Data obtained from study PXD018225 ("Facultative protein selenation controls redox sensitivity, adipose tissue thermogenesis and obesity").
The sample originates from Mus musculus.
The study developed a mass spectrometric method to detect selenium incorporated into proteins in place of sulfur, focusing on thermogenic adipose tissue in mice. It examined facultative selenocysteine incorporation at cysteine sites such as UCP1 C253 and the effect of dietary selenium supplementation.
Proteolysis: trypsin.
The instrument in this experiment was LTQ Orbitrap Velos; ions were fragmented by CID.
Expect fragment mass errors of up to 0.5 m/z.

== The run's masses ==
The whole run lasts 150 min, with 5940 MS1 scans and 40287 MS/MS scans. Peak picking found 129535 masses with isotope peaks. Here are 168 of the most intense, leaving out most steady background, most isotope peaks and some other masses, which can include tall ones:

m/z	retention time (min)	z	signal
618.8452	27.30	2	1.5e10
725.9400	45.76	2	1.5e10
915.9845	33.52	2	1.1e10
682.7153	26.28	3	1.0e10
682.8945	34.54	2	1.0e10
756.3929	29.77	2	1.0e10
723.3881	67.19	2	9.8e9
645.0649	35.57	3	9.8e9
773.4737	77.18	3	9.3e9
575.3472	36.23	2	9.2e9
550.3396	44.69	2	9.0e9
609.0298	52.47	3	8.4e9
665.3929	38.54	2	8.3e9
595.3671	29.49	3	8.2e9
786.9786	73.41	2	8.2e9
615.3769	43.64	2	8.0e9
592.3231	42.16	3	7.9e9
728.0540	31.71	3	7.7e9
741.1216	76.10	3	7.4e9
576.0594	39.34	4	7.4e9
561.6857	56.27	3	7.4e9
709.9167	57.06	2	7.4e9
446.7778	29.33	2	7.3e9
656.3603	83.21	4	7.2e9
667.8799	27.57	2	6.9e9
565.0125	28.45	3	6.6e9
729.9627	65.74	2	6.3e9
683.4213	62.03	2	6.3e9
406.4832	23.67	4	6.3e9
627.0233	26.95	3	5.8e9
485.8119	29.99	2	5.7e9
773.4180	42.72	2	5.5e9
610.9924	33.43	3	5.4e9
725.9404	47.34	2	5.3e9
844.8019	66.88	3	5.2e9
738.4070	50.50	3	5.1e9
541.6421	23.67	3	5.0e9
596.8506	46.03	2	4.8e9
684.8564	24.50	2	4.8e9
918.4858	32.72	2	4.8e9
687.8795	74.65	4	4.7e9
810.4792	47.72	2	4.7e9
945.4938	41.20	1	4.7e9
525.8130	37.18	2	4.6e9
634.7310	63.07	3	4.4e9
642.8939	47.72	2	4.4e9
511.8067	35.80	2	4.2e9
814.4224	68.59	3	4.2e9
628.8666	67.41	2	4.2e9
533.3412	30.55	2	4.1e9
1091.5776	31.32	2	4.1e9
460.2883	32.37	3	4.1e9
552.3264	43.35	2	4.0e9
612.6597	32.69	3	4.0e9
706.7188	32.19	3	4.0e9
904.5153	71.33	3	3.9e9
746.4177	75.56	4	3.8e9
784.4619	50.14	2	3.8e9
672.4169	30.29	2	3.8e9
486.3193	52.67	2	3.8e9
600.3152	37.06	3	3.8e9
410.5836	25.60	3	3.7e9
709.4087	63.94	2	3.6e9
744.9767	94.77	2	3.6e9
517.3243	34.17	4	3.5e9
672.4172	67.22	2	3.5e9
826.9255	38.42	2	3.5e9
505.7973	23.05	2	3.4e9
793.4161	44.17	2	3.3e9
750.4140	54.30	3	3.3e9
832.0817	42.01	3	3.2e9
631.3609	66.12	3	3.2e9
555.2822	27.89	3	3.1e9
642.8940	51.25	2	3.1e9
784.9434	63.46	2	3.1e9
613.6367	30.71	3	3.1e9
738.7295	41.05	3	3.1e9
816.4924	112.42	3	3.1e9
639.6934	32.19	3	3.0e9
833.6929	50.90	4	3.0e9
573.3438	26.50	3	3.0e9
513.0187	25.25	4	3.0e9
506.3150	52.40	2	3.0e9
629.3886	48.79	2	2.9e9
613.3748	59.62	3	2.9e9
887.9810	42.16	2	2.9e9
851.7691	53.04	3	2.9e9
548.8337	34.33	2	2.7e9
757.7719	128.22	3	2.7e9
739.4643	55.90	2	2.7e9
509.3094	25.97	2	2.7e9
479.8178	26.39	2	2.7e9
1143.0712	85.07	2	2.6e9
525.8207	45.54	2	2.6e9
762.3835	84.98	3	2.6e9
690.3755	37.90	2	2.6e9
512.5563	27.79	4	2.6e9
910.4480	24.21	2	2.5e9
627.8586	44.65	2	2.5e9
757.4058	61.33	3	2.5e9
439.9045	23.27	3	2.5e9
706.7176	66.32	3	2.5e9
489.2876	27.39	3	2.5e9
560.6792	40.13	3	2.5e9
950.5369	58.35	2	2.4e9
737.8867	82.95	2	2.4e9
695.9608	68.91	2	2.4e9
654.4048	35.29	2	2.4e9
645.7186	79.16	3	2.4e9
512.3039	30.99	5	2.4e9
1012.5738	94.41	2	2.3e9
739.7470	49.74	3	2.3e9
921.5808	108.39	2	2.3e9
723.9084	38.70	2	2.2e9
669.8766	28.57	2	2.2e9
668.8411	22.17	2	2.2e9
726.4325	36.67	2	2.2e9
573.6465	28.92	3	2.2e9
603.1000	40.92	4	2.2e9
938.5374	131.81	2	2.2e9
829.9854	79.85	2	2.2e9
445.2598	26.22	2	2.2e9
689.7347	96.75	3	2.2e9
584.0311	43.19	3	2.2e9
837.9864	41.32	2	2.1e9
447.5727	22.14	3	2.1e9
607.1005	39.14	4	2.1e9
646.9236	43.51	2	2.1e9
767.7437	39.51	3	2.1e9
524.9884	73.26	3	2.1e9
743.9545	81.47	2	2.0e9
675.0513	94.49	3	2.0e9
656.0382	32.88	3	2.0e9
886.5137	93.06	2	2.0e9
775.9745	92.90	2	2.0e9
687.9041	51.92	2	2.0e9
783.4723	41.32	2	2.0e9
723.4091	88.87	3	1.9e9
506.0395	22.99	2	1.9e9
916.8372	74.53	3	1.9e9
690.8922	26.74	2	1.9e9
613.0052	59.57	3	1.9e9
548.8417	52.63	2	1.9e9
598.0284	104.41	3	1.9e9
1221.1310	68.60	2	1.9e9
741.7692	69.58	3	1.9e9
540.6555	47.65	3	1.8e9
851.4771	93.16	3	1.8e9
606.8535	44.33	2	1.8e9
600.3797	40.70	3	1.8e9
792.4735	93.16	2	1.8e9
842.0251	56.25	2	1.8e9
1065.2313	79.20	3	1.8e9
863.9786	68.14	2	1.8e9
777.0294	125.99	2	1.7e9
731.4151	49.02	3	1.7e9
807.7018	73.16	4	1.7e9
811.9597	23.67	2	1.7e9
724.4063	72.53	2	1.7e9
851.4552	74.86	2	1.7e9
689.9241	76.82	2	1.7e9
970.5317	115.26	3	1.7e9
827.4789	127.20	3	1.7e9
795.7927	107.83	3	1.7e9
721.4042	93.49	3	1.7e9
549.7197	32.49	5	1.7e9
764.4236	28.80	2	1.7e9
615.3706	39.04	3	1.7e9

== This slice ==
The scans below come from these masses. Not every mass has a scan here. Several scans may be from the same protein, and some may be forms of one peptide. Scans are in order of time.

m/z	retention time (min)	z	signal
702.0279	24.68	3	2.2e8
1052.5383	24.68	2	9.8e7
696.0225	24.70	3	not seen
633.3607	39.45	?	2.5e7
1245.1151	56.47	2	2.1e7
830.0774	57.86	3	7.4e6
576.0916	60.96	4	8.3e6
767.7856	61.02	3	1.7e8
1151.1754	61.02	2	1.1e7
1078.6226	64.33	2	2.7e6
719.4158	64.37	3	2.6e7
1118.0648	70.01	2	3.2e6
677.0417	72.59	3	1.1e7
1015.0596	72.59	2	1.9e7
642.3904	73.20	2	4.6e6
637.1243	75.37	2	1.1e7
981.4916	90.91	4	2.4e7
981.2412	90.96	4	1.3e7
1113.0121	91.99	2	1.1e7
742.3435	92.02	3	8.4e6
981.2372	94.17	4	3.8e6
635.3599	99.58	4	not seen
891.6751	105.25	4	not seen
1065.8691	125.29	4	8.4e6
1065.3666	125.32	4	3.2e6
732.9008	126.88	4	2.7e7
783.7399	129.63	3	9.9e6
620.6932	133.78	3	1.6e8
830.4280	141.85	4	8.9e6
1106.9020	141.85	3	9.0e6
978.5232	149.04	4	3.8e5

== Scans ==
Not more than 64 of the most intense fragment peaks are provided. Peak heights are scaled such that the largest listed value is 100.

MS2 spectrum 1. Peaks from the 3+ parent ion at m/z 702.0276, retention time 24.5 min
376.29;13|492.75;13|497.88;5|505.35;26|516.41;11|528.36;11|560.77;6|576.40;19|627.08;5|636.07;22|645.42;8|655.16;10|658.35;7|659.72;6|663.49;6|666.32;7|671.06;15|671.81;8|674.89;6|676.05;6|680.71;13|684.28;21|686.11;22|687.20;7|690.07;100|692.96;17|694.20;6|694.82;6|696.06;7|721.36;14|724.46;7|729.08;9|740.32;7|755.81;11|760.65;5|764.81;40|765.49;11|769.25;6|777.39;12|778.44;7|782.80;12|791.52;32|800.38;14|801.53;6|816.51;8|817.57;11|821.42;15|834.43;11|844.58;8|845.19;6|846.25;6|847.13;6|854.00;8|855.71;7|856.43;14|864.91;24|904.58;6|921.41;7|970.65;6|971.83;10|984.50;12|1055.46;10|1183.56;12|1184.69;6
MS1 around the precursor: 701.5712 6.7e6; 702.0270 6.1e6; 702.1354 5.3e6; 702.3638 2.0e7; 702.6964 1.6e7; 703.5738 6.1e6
Identified fragments:
764.81: b(12)++
791.52: b(13)-H2O++
505.35: y(2)
636.07: b(9)++
576.40: y(3)
821.42: b(5)
721.36: b(11)++
800.38: b(13)++
376.29: y(1)
777.39: y(5)
984.50: b(6)
1183.56: b(8)
755.81: b(12)-H2O++
834.43: y(6)
516.41: y(8)-H2O++
528.36: b(7)++
1055.46: b(7)
645.42: y(4)-H2O
816.51: y(6)-H2O
658.35: b(4)
921.41: y(7)
778.44: y(5) 13C
560.77: y(9)++
663.49: y(4)
1184.69: b(8) 13C
ID: (tmt)-EVAEYYAQSGNSAEK(tmt)
Confidence: high, 99%
Runners-up: none in contention

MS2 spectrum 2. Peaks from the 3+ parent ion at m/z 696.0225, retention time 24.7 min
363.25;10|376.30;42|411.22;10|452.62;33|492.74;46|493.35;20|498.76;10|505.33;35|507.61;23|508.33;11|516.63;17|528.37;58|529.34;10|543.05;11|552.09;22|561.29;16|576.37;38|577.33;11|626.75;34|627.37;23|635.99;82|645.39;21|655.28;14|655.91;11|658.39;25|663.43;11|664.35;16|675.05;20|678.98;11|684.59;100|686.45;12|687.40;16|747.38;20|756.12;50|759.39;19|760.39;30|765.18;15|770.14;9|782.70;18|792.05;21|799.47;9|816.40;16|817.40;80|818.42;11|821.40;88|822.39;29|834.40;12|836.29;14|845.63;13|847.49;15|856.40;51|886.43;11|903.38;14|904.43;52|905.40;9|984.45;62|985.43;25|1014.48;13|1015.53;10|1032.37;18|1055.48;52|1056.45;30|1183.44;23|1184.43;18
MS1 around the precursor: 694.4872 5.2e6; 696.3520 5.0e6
Identified fragments: nothing assigned
ID: none found

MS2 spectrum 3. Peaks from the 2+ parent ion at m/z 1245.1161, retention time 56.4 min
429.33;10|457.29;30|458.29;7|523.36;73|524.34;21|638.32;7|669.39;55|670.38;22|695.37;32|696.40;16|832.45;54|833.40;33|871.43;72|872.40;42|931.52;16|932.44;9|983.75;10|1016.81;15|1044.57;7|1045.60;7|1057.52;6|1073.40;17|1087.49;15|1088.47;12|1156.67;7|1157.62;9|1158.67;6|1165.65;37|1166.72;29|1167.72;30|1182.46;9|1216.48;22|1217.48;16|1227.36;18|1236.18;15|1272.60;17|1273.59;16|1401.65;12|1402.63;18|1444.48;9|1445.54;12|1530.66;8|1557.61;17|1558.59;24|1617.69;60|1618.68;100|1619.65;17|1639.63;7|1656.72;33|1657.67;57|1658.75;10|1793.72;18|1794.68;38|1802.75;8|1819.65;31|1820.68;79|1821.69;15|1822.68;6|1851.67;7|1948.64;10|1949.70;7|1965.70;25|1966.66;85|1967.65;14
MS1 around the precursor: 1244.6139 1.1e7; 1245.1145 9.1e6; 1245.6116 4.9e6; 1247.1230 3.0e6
Identified fragments:
523.36: y(2)
871.43: b(6)
1617.69: y(11)
669.39: b(4)
832.45: y(5)
872.40: b(6) 13C
833.40: y(5) 13C
1656.72: b(12)
695.37: y(4)
1819.65: y(13)
457.29: b(2)
1965.70: b(15)
670.38: b(4) 13C
1216.48: b(9)
524.34: y(2) 13C
1793.72: b(13)
1557.61: b(11)
1272.60: y(8)
1273.59: y(8) 13C
931.52: y(6)
1217.48: b(9) 13C
696.40: y(4) 13C
1087.49: b(8)
1088.47: b(8) 13C
1401.65: y(9)
429.33: a(2)
1444.48: b(10)
932.44: y(6) 13C
1530.66: y(10)
1802.75: y(13)-NH3
458.29: b(2) 13C
1044.57: y(7)
1639.63: b(12)-NH3
638.32: y(3)
ID: (tmt)-NLPDSDSEEC(nem)LVHGDFK(tmt) via the M+1 peak
Confidence: high, 98%
Runners-up: none in contention

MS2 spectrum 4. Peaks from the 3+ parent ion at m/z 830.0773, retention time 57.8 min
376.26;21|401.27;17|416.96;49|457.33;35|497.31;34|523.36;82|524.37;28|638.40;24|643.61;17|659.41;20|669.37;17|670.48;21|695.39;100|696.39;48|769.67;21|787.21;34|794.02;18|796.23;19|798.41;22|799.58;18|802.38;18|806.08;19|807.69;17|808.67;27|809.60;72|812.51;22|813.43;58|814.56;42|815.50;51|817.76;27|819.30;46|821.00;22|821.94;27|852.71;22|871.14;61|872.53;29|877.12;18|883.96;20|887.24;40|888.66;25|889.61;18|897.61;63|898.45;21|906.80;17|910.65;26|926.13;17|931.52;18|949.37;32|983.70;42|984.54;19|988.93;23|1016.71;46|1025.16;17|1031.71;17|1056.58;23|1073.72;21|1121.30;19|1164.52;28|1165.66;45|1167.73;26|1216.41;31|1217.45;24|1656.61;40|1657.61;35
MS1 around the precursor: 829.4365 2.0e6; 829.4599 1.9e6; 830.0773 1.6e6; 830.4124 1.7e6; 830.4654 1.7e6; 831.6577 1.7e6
Identified fragments:
695.39: y(4)
523.36: y(2)
809.60: y(11)++
897.61: b(13)++
871.14: b(6)
416.96: y(5)++
696.39: y(4) 13C
1016.71: y(15)++
983.70: b(15)++
1656.61: b(12)
457.33: b(2)
1657.61: b(12) 13C
1216.41: b(9)
524.37: y(2) 13C
910.65: y(13)++
1217.45: b(9) 13C
638.40: y(3)
376.26: y(1)
931.52: y(6)
926.13: b(14)++
669.37: b(4)
ID: (tmt)-NLPDSDSEEC(nem)LVHGDFK(tmt)
Confidence: high, 99%
Runners-up: none in contention

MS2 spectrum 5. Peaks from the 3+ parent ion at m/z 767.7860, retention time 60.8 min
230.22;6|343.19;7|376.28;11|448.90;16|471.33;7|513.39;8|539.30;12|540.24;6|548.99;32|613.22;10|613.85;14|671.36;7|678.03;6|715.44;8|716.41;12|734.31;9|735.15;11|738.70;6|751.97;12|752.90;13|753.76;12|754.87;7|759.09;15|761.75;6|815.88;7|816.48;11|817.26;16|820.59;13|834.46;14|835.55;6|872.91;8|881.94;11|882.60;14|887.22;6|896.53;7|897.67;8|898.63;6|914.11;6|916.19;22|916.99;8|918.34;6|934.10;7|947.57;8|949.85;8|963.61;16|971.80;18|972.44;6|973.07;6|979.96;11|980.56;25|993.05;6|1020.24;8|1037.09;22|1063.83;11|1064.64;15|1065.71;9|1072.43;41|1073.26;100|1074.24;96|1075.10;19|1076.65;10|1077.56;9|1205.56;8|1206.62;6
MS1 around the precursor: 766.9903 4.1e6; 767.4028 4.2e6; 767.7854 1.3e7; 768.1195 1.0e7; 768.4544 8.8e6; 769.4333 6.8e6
Identified fragments:
548.99: y(5)++
916.19: y(11)++
448.90: y(3)++
963.61: b(12)++
613.85: y(6)++
834.46: b(5)
539.30: y(2)
979.96: y(12)++
881.94: b(11)++
376.28: y(1)
1076.65: b(7)
734.31: y(8)++
1077.56: b(7) 13C
947.57: b(6)
1205.56: b(8)
513.39: y(4)++
671.36: b(4)
896.53: y(3)
471.33: b(2)
343.19: b(1)
815.88: y(9)++
678.03: y(7)++
1206.62: b(8) 13C
835.55: b(5) 13C
ID: (tmt)-LQSIYIEEAEK(tmt)YK(tmt)
Confidence: high, 99%
Runners-up: none in contention

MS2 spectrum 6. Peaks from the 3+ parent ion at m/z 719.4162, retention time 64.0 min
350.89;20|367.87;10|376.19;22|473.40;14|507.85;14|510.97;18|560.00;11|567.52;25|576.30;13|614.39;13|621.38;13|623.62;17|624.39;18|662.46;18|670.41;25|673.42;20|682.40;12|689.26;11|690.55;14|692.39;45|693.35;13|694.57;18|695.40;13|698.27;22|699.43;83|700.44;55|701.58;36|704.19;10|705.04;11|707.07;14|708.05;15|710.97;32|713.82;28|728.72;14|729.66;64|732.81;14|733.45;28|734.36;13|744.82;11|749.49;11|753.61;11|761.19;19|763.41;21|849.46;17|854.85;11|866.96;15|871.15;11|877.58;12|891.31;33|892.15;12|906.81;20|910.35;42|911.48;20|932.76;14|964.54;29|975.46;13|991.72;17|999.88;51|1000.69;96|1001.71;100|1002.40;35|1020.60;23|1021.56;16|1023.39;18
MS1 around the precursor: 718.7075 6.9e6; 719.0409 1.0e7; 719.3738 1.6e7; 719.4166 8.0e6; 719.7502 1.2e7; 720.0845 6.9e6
Identified fragments:
692.39: b(4)
910.35: b(6)
891.31: b(12)++
733.45: y(2)
567.52: y(6)++
1020.60: y(5)
376.19: y(1)
911.48: b(6) 13C
1023.39: b(7)
510.97: y(5)++
624.39: y(7)++
1021.56: y(5) 13C
693.35: b(4) 13C
734.36: y(2) 13C
ID: (tmt)-DMTDAFILSAEK(tmt)K(tmt)
Confidence: high, 99%
Runners-up: none in contention

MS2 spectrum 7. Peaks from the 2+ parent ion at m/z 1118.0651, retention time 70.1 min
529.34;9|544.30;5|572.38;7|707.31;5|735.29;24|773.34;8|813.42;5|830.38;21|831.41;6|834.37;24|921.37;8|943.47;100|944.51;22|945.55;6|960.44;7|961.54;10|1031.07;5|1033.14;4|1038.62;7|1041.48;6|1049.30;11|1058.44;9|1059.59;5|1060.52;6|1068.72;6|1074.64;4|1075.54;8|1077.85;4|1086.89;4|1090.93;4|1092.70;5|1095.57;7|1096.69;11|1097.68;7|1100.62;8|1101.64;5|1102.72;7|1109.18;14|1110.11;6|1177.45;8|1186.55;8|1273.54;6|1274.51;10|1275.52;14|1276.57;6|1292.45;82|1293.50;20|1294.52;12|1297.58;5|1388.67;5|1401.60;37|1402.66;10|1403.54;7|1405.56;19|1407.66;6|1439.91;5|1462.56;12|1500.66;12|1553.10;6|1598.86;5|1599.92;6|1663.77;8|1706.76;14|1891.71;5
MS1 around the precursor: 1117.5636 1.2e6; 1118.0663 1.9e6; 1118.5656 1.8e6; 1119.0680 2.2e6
Identified fragments:
943.47: y(9)
1292.45: b(8)
1401.60: y(13)
834.37: b(4)
735.29: b(3)
944.51: y(9) 13C
830.38: y(8)
1293.50: b(8) 13C
1405.56: b(9)
1275.52: b(8)-NH3
1706.76: b(12)
1109.18: precursor-H2O++
1500.66: y(14)
1462.56: b(10)
1049.30: b(6)
1402.66: y(13) 13C
1274.51: b(8)-H2O
1058.44: y(10)
529.34: y(5)
1177.45: b(7)
773.34: y(7)
921.37: b(5)
1663.77: y(15)
1186.55: y(11)
1276.57: b(8)-NH3 13C
831.41: y(8) 13C
1041.48: y(10)-NH3
1059.59: y(10) 13C
813.42: y(8)-NH3
1297.58: y(12)-NH3
1891.71: y(16)
1388.67: b(9)-NH3
707.31: a(3)
544.30: a(2)
ID: (tmt)-NC(nem)YVSQQDLGPFPSGIR
Confidence: high, 99%
Runners-up: none in contention

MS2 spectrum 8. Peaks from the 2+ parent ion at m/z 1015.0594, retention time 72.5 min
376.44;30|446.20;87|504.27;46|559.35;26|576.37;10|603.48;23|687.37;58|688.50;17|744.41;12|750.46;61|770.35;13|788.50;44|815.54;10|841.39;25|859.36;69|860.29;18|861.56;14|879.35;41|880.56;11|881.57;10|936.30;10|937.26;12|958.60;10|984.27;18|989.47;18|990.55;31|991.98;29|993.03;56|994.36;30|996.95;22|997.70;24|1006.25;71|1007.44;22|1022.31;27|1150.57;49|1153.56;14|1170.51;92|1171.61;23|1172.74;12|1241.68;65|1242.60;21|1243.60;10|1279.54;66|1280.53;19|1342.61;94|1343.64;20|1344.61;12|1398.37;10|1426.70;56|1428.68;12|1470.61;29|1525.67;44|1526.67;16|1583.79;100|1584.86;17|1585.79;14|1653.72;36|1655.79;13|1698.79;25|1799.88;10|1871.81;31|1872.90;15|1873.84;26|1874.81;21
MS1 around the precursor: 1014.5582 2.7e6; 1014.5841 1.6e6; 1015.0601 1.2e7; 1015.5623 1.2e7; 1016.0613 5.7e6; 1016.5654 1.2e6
Identified fragments:
1583.79: y(11)
1342.61: y(9)
1170.51: y(7)
446.20: b(2)
1006.25: precursor-H2O++
859.36: b(6)
1279.54: b(9)
1241.68: y(8)
750.46: y(4)
687.37: b(4)
1426.70: b(10)
1150.57: b(8)
504.27: y(2)
788.50: b(5)
1525.67: b(11)
879.35: y(5)
1653.72: b(12)
1470.61: y(10)
559.35: b(3)
1698.79: y(12)
841.39: b(6)-H2O
1171.61: y(7) 13C
603.48: y(3)
1242.60: y(8) 13C
1343.64: y(9) 13C
1280.53: b(9) 13C
989.47: y(6)-H2O
860.29: b(6) 13C
1584.86: y(11) 13C
688.50: b(4) 13C
1526.67: b(11) 13C
1153.56: y(7)-NH3
770.35: b(5)-H2O
ID: (tmt)-TDLQTAYQEFVQK(tmt)
Confidence: high, 99%
Runners-up: none in contention

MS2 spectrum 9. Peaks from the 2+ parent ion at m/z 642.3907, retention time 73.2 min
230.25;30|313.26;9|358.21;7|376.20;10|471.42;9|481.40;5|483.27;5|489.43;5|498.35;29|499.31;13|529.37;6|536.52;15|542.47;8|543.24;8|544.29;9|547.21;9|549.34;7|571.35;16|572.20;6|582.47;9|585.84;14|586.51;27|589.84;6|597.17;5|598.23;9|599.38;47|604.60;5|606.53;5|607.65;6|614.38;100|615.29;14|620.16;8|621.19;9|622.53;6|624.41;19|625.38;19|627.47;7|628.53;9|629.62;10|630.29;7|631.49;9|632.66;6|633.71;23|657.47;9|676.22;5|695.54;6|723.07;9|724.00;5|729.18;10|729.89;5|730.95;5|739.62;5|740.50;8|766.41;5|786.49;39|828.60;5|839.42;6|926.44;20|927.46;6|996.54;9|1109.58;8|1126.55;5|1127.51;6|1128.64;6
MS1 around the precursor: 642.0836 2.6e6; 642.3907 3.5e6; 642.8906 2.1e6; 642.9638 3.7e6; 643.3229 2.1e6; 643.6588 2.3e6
Identified fragments:
786.49: b(4)
498.35: y(4)
633.71: precursor-H2O++
926.44: y(7)
657.47: b(3)
544.29: b(2)
996.54: b(6)
740.50: y(6)
1109.58: b(7)
627.47: y(5)
358.21: b(1)
927.46: y(7) 13C
481.40: y(4)-NH3
ID: (tmt)-QWLEPLLR
Confidence: high, 99%
Runners-up: none in contention

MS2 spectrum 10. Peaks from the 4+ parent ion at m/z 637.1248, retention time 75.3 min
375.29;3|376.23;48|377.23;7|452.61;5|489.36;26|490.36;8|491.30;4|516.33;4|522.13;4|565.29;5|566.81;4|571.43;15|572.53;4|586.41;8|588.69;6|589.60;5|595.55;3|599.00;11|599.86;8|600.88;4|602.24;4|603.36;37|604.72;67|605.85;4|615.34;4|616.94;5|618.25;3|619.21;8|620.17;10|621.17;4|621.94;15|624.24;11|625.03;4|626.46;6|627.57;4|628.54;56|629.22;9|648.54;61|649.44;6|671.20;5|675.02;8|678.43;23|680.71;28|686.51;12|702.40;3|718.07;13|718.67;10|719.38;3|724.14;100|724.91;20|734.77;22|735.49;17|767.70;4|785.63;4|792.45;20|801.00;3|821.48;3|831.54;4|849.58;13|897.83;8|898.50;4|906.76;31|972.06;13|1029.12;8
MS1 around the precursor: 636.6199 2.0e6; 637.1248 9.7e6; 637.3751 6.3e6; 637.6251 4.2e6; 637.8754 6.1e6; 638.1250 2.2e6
Identified fragments:
376.23: y(1)
603.36: y(3)
906.76: b(12)++
489.36: y(2)
678.43: b(8)++
792.45: b(10)++
621.94: b(7)++
849.58: b(11)++
972.06: b(13)++
1029.12: b(14)++
490.36: y(2) 13C
377.23: y(1) 13C
ID: (tmt)-DLK(tmt)AENLLLDNNMNIK(tmt)
Confidence: high, 98%
Runners-up: none in contention

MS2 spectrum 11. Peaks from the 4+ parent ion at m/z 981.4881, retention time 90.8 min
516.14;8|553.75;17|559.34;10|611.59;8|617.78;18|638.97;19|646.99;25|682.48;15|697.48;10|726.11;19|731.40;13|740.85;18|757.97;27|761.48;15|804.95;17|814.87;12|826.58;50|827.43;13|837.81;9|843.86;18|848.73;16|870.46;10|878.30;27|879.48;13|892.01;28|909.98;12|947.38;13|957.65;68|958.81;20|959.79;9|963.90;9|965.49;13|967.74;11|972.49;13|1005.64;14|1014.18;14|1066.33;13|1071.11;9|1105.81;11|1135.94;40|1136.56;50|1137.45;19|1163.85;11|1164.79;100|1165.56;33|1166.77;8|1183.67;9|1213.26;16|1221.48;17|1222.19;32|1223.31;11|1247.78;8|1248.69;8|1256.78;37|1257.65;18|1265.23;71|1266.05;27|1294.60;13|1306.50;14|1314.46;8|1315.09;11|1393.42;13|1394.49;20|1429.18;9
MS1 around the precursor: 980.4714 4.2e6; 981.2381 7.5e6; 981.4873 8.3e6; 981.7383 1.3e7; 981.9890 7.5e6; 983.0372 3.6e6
Identified fragments:
1164.79: y(19)++
1265.23: y(21)++
957.65: y(15)++
1136.56: y(18)++
826.58: b(13)++
892.01: y(14)++
878.30: b(6)
757.97: y(18)+++
646.99: y(8)++
804.95: y(12)++
1221.48: y(20)++ or y(7)
761.48: y(11)++
682.48: y(9)++
1014.18: y(16)++
1066.33: b(8)
731.40: b(5)
1294.60: b(9)
879.48: b(6) 13C
965.49: b(7)
611.59: y(7)++
ID: (tmt)-GSDELFSTC(nem)VSNGPFIMSSSASAAN(deam)GNDSK(tmt)K(tmt) via the M+1 peak
Confidence: medium, 80%
Runners-up: none in contention

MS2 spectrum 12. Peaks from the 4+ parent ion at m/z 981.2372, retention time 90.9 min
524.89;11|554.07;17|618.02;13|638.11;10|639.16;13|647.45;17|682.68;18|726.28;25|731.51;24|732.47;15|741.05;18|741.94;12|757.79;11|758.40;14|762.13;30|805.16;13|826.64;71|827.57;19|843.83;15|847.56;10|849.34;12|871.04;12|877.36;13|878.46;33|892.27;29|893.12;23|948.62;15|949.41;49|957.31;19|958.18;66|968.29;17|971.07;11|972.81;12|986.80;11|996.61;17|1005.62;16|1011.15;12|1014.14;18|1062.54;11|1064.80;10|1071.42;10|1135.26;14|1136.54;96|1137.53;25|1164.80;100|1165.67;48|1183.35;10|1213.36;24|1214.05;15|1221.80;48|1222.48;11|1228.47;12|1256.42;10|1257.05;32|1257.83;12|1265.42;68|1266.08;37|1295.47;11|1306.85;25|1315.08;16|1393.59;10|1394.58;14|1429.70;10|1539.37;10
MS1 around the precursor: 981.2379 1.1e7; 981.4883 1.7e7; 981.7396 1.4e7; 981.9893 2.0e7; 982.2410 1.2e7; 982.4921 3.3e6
Identified fragments:
1164.80: y(19)++
1136.54: y(18)++
826.64: b(13)++
1265.42: y(21)++
1221.80: y(7)
878.46: b(6)
892.27: y(14)++
726.28: y(10)++
731.51: b(5)
682.68: y(9)++
1014.14: y(16)++
554.07: y(6)++
1315.08: y(22)++
732.47: b(5) 13C
948.62: b(15)++ or y(15)-H2O++
805.16: y(12)++
986.80: y(24)+++
1393.59: b(10)
1064.80: y(26)+++
ID: (tmt)-GSDELFSTC(nem)VSNGPFIMSSSASAAN(deam)GNDSK(tmt)K(tmt)
Confidence: medium, 80%
Runners-up: (tmt)-GSDELFSTC(nem)VSNGPFIMSSSASAANGN(deam)DSK(tmt)K(tmt) (very low, 10%)

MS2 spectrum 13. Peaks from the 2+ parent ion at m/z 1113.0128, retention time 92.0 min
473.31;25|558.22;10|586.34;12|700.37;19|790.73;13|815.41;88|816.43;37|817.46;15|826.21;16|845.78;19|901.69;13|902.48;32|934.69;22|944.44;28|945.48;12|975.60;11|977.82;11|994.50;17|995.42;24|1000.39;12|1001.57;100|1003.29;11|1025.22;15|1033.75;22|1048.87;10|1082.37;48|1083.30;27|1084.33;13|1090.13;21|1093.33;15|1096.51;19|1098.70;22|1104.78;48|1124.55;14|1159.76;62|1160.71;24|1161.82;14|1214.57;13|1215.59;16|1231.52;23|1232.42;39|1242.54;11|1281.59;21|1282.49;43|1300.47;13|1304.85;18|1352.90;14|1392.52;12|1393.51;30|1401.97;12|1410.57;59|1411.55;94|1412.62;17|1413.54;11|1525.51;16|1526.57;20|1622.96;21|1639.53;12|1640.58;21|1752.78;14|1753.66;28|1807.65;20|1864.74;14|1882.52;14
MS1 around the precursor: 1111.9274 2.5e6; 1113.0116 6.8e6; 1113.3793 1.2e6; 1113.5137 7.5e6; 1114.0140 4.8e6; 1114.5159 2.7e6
Identified fragments:
815.41: b(5)
1410.57: y(11)
816.43: b(5) 13C
944.44: b(6)
473.31: b(2)
1231.52: b(9)
1281.59: y(10)
700.37: b(4)
994.50: y(7)
1525.51: y(12)
1752.78: y(14)
1864.74: y(15)-NH3
1214.57: b(9)-NH3
1639.53: y(13)
586.34: b(3)
945.48: b(6) 13C
558.22: a(3)
ID: (tmt)-NELNDESAEC(nem)FAEMLR
Confidence: fairly high, 90%
Runners-up: none in contention

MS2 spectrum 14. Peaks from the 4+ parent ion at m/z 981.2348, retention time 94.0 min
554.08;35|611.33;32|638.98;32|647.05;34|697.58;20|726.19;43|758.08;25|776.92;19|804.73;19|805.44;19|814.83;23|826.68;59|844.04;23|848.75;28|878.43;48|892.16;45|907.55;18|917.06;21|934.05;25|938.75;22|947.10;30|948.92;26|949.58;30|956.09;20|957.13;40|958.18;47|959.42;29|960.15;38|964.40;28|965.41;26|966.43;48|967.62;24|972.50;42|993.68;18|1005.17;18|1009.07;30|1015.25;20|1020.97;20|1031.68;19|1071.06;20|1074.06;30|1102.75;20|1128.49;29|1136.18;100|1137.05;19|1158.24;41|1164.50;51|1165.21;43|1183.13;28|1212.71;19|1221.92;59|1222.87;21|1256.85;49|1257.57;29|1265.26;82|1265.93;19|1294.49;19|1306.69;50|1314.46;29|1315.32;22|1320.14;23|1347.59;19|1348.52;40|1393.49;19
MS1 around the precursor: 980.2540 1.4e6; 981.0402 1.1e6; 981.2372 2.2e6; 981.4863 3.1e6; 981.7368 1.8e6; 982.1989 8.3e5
Identified fragments:
1136.18: y(18)++
1265.26: y(21)++
1221.92: y(20)++ or y(7)
1164.50: y(19)++
878.43: b(6)
892.16: y(14)++
554.08: y(6)++
647.05: y(8)++
638.98: y(15)+++
844.04: y(21)+++
776.92: y(19)+++
1294.49: b(9)
1212.71: y(30)+++ or y(20)-H2O++
1031.68: y(5)-H2O
1393.49: b(10)
1005.17: b(16)++ or y(16)-H2O++
ID: (tmt)-GSDELFSTC(nem)VSNGPFIMSSSASAAN(deam)GNDSK(tmt)K(tmt)
Confidence: medium, 75%
Runners-up: (tmt)-GSDELFSTC(nem)VSNGPFIMSSSASAANGN(deam)DSK(tmt)K(tmt) (very low, 15%)

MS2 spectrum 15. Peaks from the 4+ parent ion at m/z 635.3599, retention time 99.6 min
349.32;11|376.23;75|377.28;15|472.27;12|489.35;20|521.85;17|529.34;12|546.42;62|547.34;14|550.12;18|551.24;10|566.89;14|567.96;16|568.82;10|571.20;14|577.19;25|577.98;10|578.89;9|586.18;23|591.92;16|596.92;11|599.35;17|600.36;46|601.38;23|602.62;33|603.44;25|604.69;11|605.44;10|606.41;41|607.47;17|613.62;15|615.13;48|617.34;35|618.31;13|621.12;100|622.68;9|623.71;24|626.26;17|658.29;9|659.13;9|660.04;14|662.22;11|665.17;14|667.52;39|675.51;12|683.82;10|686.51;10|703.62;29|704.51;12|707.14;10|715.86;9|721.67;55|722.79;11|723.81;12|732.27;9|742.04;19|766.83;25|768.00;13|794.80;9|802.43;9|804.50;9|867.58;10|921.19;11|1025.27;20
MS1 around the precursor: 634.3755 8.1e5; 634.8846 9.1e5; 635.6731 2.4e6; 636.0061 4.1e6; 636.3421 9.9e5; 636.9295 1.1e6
Identified fragments:
376.23: y(1)
546.42: y(3)
600.36: b(3)
667.52: y(12)++
703.62: b(12)++
601.38: b(3) 13C
1025.27: b(19)++
489.35: y(2)
377.28: y(1) 13C
547.34: y(3) 13C
660.04: b(11)++
723.81: y(13)++
675.51: y(4)
921.19: y(17)++
867.58: b(16)++
804.50: y(5)
ID: (tmt)-IAWPPPAELGGSGSALEEGIK(tmt) via the M+1 peak
Confidence: high, 99%
Runners-up: none in contention

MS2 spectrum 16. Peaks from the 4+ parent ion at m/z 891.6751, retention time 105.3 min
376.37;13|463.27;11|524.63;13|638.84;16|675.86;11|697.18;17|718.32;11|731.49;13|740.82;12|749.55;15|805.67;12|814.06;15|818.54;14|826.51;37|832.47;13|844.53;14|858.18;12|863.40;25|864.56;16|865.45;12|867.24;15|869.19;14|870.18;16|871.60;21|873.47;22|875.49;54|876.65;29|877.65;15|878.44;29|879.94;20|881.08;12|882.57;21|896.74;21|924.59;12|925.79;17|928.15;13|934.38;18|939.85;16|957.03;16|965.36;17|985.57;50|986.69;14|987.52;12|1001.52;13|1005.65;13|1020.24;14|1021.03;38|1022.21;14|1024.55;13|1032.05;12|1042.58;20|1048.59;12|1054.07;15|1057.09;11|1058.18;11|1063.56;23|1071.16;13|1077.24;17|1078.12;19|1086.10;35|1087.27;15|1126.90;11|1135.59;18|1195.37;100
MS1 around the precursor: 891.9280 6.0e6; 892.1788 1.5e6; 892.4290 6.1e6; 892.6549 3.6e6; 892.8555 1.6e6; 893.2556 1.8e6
Identified fragments:
985.57: y(18)++
1086.10: y(20)++
878.44: b(6)
863.40: y(6)
1042.58: y(19)++
934.38: y(7)
1135.59: y(21)++
965.36: b(7)
864.56: y(6) 13C
957.03: y(17)++
376.37: y(1)
463.27: y(2)
ID: (tmt)-GSDELFSTC(nem)VSNGPFIMSSSASAANGNDSK(tmt)
Confidence: fairly high, 90%
Runners-up: none in contention

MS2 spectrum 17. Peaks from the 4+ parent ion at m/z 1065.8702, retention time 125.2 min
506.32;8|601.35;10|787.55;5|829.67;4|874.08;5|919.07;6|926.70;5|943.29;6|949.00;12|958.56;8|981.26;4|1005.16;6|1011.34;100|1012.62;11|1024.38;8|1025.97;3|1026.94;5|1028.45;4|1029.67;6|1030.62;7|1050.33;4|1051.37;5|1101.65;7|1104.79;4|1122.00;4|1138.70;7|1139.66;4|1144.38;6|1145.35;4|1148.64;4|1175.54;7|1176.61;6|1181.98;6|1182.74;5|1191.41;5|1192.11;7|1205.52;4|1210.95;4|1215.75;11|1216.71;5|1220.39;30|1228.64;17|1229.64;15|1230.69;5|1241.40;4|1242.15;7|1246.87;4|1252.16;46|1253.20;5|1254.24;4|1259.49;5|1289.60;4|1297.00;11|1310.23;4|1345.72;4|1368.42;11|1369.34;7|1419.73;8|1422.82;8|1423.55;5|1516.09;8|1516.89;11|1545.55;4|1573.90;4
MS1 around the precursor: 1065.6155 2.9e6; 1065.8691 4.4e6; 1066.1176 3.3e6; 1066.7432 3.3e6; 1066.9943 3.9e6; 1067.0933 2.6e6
Identified fragments:
1011.34: y(23)+++
1252.16: y(30)+++
1220.39: b(29)+++
1228.64: b(9)
1229.64: b(9) 13C
1297.00: y(20)++
1012.62: y(5)-NH3
601.35: y(3)
506.32: b(2)
958.56: y(4)
1516.09: y(23)++
1029.67: y(5)
829.67: b(5)
ID: (tmt)-YIPLIQGVDPC(nem)LQTENRIPGPLLTAATAK(tmt)PQK(tmt) via the M+2 peak
Confidence: medium, 80%
Runners-up: (tmt)-YIPLIQGVDPC(nem)LQTEN(deam)RIPGPLLTAATAK(tmt)PQK(tmt) via the M+1 peak (very low, 5%)

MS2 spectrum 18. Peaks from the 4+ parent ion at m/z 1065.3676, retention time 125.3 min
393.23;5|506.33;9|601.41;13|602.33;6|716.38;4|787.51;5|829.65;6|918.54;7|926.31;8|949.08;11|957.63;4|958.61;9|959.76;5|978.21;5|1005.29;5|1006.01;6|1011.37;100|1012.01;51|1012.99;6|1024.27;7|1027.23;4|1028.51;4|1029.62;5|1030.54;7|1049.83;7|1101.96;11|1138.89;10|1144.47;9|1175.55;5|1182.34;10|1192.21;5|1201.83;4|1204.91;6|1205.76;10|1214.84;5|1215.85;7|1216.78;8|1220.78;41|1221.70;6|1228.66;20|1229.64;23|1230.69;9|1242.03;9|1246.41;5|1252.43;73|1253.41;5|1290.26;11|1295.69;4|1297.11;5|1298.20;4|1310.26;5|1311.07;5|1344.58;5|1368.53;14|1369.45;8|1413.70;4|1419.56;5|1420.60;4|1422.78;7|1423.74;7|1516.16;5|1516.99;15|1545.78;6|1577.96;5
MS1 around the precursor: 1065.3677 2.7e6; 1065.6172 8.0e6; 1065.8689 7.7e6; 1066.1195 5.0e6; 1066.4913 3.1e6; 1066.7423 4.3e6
Identified fragments:
1011.37: y(23)+++
1228.66: b(9)
601.41: y(3)
1182.34: y(18)++
506.33: b(2)
958.61: y(4)
926.31: y(14)++
602.33: y(3) 13C
829.65: b(5)
1204.91: b(18)++
1516.16: y(23)++
393.23: b(1)
959.76: y(4) 13C
1029.62: y(5)
957.63: b(6)
1201.83: y(7)
716.38: b(4)
ID: (tmt)-YIPLIQGVDPC(nem)LQTENRIPGPLLTAATAK(tmt)PQK(tmt)
Confidence: high, 99%
Runners-up: none in contention

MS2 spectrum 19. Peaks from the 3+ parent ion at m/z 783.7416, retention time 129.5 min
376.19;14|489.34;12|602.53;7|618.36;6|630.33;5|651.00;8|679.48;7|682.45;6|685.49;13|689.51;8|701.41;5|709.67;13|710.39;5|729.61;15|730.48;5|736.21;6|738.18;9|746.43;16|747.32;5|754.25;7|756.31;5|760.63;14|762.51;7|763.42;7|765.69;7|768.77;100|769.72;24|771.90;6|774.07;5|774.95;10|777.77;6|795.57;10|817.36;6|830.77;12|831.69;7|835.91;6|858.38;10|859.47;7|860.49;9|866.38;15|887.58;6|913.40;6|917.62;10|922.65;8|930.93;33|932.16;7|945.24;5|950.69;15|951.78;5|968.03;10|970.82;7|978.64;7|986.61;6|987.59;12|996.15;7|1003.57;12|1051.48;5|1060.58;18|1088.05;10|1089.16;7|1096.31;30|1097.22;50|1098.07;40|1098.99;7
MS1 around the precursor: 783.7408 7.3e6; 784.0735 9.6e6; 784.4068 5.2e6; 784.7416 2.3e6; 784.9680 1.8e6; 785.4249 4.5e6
Identified fragments: nothing assigned
ID: no peptide assigned

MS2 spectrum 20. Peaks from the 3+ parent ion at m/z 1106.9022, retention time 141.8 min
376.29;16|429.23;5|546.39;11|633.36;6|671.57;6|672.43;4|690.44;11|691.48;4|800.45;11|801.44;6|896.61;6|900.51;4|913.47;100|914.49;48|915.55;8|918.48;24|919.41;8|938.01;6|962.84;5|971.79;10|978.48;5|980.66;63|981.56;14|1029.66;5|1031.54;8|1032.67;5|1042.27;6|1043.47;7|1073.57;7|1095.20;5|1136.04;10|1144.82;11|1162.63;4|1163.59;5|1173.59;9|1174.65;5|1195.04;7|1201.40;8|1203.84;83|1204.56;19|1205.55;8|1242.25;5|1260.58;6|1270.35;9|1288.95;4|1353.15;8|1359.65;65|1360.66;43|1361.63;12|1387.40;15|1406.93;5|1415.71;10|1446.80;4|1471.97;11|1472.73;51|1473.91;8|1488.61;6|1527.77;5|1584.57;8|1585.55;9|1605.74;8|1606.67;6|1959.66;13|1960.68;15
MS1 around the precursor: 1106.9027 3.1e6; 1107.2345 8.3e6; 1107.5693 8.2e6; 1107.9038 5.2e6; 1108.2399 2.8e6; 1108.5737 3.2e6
Identified fragments:
913.47: b(8)
1203.84: y(18)++
1359.65: b(12)
980.66: y(14)++
914.49: b(8) 13C
1360.66: b(12) 13C
918.48: y(6)
376.29: y(1)
1387.40: b(23)++
546.39: y(3)
1144.82: b(19)++
800.45: b(7)
1471.97: b(25)++ or y(25)-H2O++
690.44: y(5)
1136.04: b(19)-H2O++ or b(19)-NH3++
971.79: y(14)-H2O++ or y(14)-NH3++
1415.71: b(24)++
1173.59: b(10)
919.41: y(6) 13C
1605.74: y(11)
1353.15: y(22)++
1031.54: y(7)
1073.57: y(16)++
1606.67: y(11) 13C
801.44: b(7) 13C
633.36: y(4)
429.23: b(2)
1174.65: b(10) 13C
1032.67: y(7) 13C
1527.77: b(14)
691.48: y(5) 13C
900.51: y(6)-H2O
1288.95: y(20)++
1162.63: y(8)
ID: (tmt)-QASVGAGIPYSVPAWSC(nem)QMIC(nem)GSGLK(tmt)
Confidence: high, 99%
Runners-up: none in contention

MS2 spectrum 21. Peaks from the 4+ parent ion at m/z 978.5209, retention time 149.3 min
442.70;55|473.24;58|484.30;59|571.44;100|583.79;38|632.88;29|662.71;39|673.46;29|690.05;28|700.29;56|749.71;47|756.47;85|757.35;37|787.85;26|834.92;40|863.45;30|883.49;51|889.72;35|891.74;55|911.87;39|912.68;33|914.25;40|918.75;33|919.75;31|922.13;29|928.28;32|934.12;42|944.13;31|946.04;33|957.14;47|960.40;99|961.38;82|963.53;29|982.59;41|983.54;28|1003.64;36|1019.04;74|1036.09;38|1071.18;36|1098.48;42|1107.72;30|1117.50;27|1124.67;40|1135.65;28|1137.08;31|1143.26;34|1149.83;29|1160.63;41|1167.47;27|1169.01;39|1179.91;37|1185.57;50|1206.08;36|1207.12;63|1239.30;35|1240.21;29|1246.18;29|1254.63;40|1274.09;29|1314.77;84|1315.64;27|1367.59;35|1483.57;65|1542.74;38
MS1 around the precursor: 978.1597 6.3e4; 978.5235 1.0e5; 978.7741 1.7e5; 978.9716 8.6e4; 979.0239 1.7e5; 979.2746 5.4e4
Identified fragments:
571.44: y(5) or b(4)
756.47: y(7)
1314.77: y(28)++
1019.04: b(19)++
1207.12: y(26)++
484.30: y(4)
883.49: b(7)
1098.48: b(21)++
982.59: b(8)
1160.63: y(11)
1124.67: b(22)-H2O++
1542.74: b(31)++
757.35: y(7) 13C
983.54: b(8) 13C
787.85: y(16)++
ID: (tmt)-AQAALQAVNSVQSGNLALAASAAAVDAGMAMAGQSPVLR via the M+1 peak
Confidence: low, 50%
Runners-up: (tmt)-AQAALQAVNSVQSGNLALAASAAAVDAGMAMAGQ(deam)SPVLR (very low, 5%)

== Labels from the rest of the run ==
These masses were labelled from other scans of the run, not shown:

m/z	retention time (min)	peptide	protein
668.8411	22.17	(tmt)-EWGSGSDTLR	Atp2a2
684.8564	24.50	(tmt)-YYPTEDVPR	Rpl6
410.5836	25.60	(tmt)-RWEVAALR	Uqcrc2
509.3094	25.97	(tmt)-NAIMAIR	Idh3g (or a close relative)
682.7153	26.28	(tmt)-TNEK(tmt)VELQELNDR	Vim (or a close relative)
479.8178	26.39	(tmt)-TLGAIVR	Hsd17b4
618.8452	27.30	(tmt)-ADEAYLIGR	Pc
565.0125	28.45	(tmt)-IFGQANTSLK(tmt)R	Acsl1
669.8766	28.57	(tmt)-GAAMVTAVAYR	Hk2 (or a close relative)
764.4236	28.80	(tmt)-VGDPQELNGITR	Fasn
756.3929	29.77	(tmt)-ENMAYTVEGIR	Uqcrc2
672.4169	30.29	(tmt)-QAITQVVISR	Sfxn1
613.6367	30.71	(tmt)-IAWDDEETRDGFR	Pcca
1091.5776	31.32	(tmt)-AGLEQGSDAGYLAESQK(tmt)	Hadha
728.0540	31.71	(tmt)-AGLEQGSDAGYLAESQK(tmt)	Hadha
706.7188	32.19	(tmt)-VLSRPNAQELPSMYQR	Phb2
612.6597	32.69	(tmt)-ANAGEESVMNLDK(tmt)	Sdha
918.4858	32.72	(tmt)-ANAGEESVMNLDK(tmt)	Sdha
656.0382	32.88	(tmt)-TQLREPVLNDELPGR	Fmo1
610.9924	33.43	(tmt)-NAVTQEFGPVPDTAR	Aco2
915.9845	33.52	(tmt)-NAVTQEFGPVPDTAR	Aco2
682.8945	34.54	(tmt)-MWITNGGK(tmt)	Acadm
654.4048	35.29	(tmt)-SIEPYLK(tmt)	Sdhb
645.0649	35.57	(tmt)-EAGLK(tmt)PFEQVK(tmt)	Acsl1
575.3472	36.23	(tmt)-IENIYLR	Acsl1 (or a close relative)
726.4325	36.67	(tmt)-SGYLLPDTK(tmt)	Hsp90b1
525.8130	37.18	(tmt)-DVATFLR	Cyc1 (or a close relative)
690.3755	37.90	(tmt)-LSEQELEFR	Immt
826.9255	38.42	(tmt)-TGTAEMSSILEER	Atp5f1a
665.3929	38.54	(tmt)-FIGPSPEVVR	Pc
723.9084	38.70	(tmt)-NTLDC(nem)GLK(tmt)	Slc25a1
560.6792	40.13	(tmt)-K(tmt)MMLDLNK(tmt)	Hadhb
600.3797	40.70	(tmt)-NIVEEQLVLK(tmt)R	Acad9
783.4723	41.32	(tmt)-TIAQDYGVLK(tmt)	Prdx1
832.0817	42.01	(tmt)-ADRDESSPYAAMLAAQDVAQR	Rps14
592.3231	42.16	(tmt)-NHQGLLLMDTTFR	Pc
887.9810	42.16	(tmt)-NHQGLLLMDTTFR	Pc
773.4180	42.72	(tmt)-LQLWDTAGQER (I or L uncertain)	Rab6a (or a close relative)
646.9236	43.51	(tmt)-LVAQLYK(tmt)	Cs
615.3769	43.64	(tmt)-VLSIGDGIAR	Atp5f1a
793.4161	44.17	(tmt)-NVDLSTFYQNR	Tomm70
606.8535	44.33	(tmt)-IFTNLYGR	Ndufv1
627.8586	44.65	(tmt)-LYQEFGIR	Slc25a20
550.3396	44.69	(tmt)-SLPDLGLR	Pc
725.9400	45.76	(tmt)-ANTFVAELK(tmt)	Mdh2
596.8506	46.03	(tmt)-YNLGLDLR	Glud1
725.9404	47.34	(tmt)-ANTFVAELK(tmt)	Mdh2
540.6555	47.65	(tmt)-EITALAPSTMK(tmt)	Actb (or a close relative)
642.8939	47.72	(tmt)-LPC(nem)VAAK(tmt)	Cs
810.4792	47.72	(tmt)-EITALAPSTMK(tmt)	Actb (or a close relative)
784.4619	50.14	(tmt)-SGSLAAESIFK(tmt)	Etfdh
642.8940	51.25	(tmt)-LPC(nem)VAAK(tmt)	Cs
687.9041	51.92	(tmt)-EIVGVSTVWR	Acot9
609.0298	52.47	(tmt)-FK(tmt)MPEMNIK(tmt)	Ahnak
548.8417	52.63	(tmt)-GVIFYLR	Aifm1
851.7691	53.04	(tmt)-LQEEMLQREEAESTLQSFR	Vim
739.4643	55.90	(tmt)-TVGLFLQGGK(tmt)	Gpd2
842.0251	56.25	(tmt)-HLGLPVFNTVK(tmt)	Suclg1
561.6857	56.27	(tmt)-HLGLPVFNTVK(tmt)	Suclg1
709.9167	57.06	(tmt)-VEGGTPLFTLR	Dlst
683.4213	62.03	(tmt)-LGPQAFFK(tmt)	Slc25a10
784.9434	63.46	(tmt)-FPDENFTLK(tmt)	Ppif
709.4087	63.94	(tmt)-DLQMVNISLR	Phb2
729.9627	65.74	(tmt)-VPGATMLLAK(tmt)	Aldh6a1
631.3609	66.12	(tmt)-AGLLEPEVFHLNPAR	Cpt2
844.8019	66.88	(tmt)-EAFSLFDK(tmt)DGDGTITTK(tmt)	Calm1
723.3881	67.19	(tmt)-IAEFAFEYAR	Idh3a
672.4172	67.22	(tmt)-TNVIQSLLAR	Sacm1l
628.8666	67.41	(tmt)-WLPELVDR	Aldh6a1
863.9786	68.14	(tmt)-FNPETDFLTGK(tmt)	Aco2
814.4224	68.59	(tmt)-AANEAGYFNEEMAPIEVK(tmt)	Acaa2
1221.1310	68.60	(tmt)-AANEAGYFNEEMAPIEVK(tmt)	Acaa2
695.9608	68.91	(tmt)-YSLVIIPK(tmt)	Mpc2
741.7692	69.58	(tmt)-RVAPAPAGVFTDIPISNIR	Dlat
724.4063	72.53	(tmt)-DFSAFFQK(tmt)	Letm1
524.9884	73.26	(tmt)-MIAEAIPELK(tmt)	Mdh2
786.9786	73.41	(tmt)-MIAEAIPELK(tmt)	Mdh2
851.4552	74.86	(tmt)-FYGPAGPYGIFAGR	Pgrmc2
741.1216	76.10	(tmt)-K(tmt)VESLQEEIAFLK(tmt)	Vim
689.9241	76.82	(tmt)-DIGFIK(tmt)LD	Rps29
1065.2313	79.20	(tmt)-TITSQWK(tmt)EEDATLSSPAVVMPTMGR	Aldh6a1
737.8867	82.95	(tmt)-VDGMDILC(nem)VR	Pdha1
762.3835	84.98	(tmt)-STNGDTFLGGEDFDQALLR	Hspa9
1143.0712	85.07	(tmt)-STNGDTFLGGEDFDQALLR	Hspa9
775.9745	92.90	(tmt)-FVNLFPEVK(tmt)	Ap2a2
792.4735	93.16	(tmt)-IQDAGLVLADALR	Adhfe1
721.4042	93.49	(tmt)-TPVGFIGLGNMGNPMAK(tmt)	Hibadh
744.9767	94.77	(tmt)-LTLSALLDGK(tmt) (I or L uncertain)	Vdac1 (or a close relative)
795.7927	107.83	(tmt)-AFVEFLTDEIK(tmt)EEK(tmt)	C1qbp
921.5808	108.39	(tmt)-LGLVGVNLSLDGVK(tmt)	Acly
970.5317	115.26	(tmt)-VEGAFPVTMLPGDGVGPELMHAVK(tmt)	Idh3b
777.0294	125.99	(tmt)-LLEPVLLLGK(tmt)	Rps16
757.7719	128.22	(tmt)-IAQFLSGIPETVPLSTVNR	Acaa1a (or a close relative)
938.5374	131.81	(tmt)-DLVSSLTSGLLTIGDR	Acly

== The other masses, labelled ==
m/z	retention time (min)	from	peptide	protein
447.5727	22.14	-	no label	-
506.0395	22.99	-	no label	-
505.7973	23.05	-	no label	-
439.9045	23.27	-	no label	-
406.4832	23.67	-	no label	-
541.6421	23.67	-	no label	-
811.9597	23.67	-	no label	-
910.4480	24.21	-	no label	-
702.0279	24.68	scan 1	(tmt)-EVAEYYAQSGNSAEK(tmt)	Acad11
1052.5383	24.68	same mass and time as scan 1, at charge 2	(tmt)-EVAEYYAQSGNSAEK(tmt)	Acad11
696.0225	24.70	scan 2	no label	-
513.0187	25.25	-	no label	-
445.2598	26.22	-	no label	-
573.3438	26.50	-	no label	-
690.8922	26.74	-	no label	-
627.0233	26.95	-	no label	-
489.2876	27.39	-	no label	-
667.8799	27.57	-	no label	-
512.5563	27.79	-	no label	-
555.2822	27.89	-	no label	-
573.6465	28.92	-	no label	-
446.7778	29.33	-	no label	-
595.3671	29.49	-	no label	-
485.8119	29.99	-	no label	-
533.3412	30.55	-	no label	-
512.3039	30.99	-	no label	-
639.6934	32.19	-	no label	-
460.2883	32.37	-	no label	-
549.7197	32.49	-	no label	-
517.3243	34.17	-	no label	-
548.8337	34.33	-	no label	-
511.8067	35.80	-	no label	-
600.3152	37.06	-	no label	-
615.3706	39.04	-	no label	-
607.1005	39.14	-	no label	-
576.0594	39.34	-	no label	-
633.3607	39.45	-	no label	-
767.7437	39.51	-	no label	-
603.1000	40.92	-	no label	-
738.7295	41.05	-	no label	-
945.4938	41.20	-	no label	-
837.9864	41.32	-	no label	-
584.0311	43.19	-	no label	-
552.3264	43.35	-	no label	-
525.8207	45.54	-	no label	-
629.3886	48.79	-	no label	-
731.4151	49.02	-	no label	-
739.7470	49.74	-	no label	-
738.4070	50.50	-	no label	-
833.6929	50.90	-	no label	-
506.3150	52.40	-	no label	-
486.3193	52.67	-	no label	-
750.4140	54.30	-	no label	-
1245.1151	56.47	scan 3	(tmt)-NLPDSDSEEC(nem)LVHGDFK(tmt) via the M+1 peak	Acad11
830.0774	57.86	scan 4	(tmt)-NLPDSDSEEC(nem)LVHGDFK(tmt)	Acad11
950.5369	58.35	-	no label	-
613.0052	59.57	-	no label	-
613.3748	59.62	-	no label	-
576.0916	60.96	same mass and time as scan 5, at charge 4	(tmt)-LQSIYIEEAEK(tmt)YK(tmt)	Mtus1
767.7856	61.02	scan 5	(tmt)-LQSIYIEEAEK(tmt)YK(tmt)	Mtus1
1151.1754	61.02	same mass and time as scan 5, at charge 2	(tmt)-LQSIYIEEAEK(tmt)YK(tmt)	Mtus1
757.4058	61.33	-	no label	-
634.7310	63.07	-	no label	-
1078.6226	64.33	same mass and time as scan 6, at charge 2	(tmt)-DMTDAFILSAEK(tmt)K(tmt)	Cyp1b1
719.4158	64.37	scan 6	(tmt)-DMTDAFILSAEK(tmt)K(tmt)	Cyp1b1
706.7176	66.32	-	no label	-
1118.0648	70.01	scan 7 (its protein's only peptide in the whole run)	(tmt)-NC(nem)YVSQQDLGPFPSGIR	Smpd2 (rests on one peptide)
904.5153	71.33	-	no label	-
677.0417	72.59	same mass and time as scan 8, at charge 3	(tmt)-TDLQTAYQEFVQK(tmt)	a variant or close relative of Mtus1
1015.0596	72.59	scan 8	(tmt)-TDLQTAYQEFVQK(tmt)	a variant or close relative of Mtus1
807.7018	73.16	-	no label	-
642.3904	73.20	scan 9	(tmt)-QWLEPLLR	Acad11
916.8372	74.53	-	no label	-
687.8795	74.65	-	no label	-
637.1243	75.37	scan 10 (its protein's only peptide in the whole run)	(tmt)-DLK(tmt)AENLLLDNNMNIK(tmt)	Sik2 (rests on one peptide)
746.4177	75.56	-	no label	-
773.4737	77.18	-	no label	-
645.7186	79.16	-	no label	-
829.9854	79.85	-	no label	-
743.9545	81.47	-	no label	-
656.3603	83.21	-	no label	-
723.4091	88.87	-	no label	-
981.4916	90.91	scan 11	(tmt)-GSDELFSTC(nem)VSNGPFIMSSSASAAN(deam)GNDSK(tmt)K(tmt) via the M+1 peak (uncertain)	Ptbp1, if the peptide is right
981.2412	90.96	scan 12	(tmt)-GSDELFSTC(nem)VSNGPFIMSSSASAAN(deam)GNDSK(tmt)K(tmt) (site uncertain)	Ptbp1
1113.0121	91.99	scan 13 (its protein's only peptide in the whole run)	(tmt)-NELNDESAEC(nem)FAEMLR	Nod1 (rests on one peptide)
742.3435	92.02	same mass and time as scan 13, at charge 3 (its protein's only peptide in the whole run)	(tmt)-NELNDESAEC(nem)FAEMLR	Nod1 (rests on one peptide)
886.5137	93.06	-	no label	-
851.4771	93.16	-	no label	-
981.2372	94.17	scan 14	(tmt)-GSDELFSTC(nem)VSNGPFIMSSSASAAN(deam)GNDSK(tmt)K(tmt) (site uncertain)	Ptbp1
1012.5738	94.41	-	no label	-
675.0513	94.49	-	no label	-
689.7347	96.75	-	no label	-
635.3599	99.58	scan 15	(tmt)-IAWPPPAELGGSGSALEEGIK(tmt) via the M+1 peak	Lima1
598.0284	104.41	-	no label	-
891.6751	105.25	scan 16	(tmt)-GSDELFSTC(nem)VSNGPFIMSSSASAANGNDSK(tmt)	Ptbp1
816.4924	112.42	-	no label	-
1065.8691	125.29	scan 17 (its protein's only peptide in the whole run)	(tmt)-YIPLIQGVDPC(nem)LQTENRIPGPLLTAATAK(tmt)PQK(tmt) via the M+2 peak (uncertain)	Dip2a (rests on one peptide)
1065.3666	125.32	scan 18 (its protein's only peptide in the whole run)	(tmt)-YIPLIQGVDPC(nem)LQTENRIPGPLLTAATAK(tmt)PQK(tmt)	Dip2a (rests on one peptide)
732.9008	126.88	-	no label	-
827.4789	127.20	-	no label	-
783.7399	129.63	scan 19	no label	-
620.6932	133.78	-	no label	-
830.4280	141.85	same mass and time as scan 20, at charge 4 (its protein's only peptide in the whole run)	(tmt)-QASVGAGIPYSVPAWSC(nem)QMIC(nem)GSGLK(tmt)	Acat2 (rests on one peptide)
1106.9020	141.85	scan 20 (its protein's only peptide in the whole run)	(tmt)-QASVGAGIPYSVPAWSC(nem)QMIC(nem)GSGLK(tmt)	Acat2 (rests on one peptide)
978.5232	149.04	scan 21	(tmt)-AQAALQAVNSVQSGNLALAASAAAVDAGMAMAGQSPVLR via the M+1 peak (uncertain)	Ptbp1, if the peptide is right

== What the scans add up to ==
- Scans 1, 3, 4 and 9: 3 peptides of Acyl-CoA dehydrogenase family member 11 (Acad11, Q80XL6). These scans cover residues 206-222, 399-413 and 489-496 of its 779 residues.
- Scans 5 and 8: 2 peptides of Microtubule-associated tumor suppressor 1 homolog (Mtus1, Q5HZI1) or of its close relatives.
- Scans 12, 14 and 16: 2 peptides of Polypyrimidine tract-binding protein 1 (Ptbp1, P17225). These scans cover residues 15-45 of its 555 residues. Scans 11 and 21 may belong here too.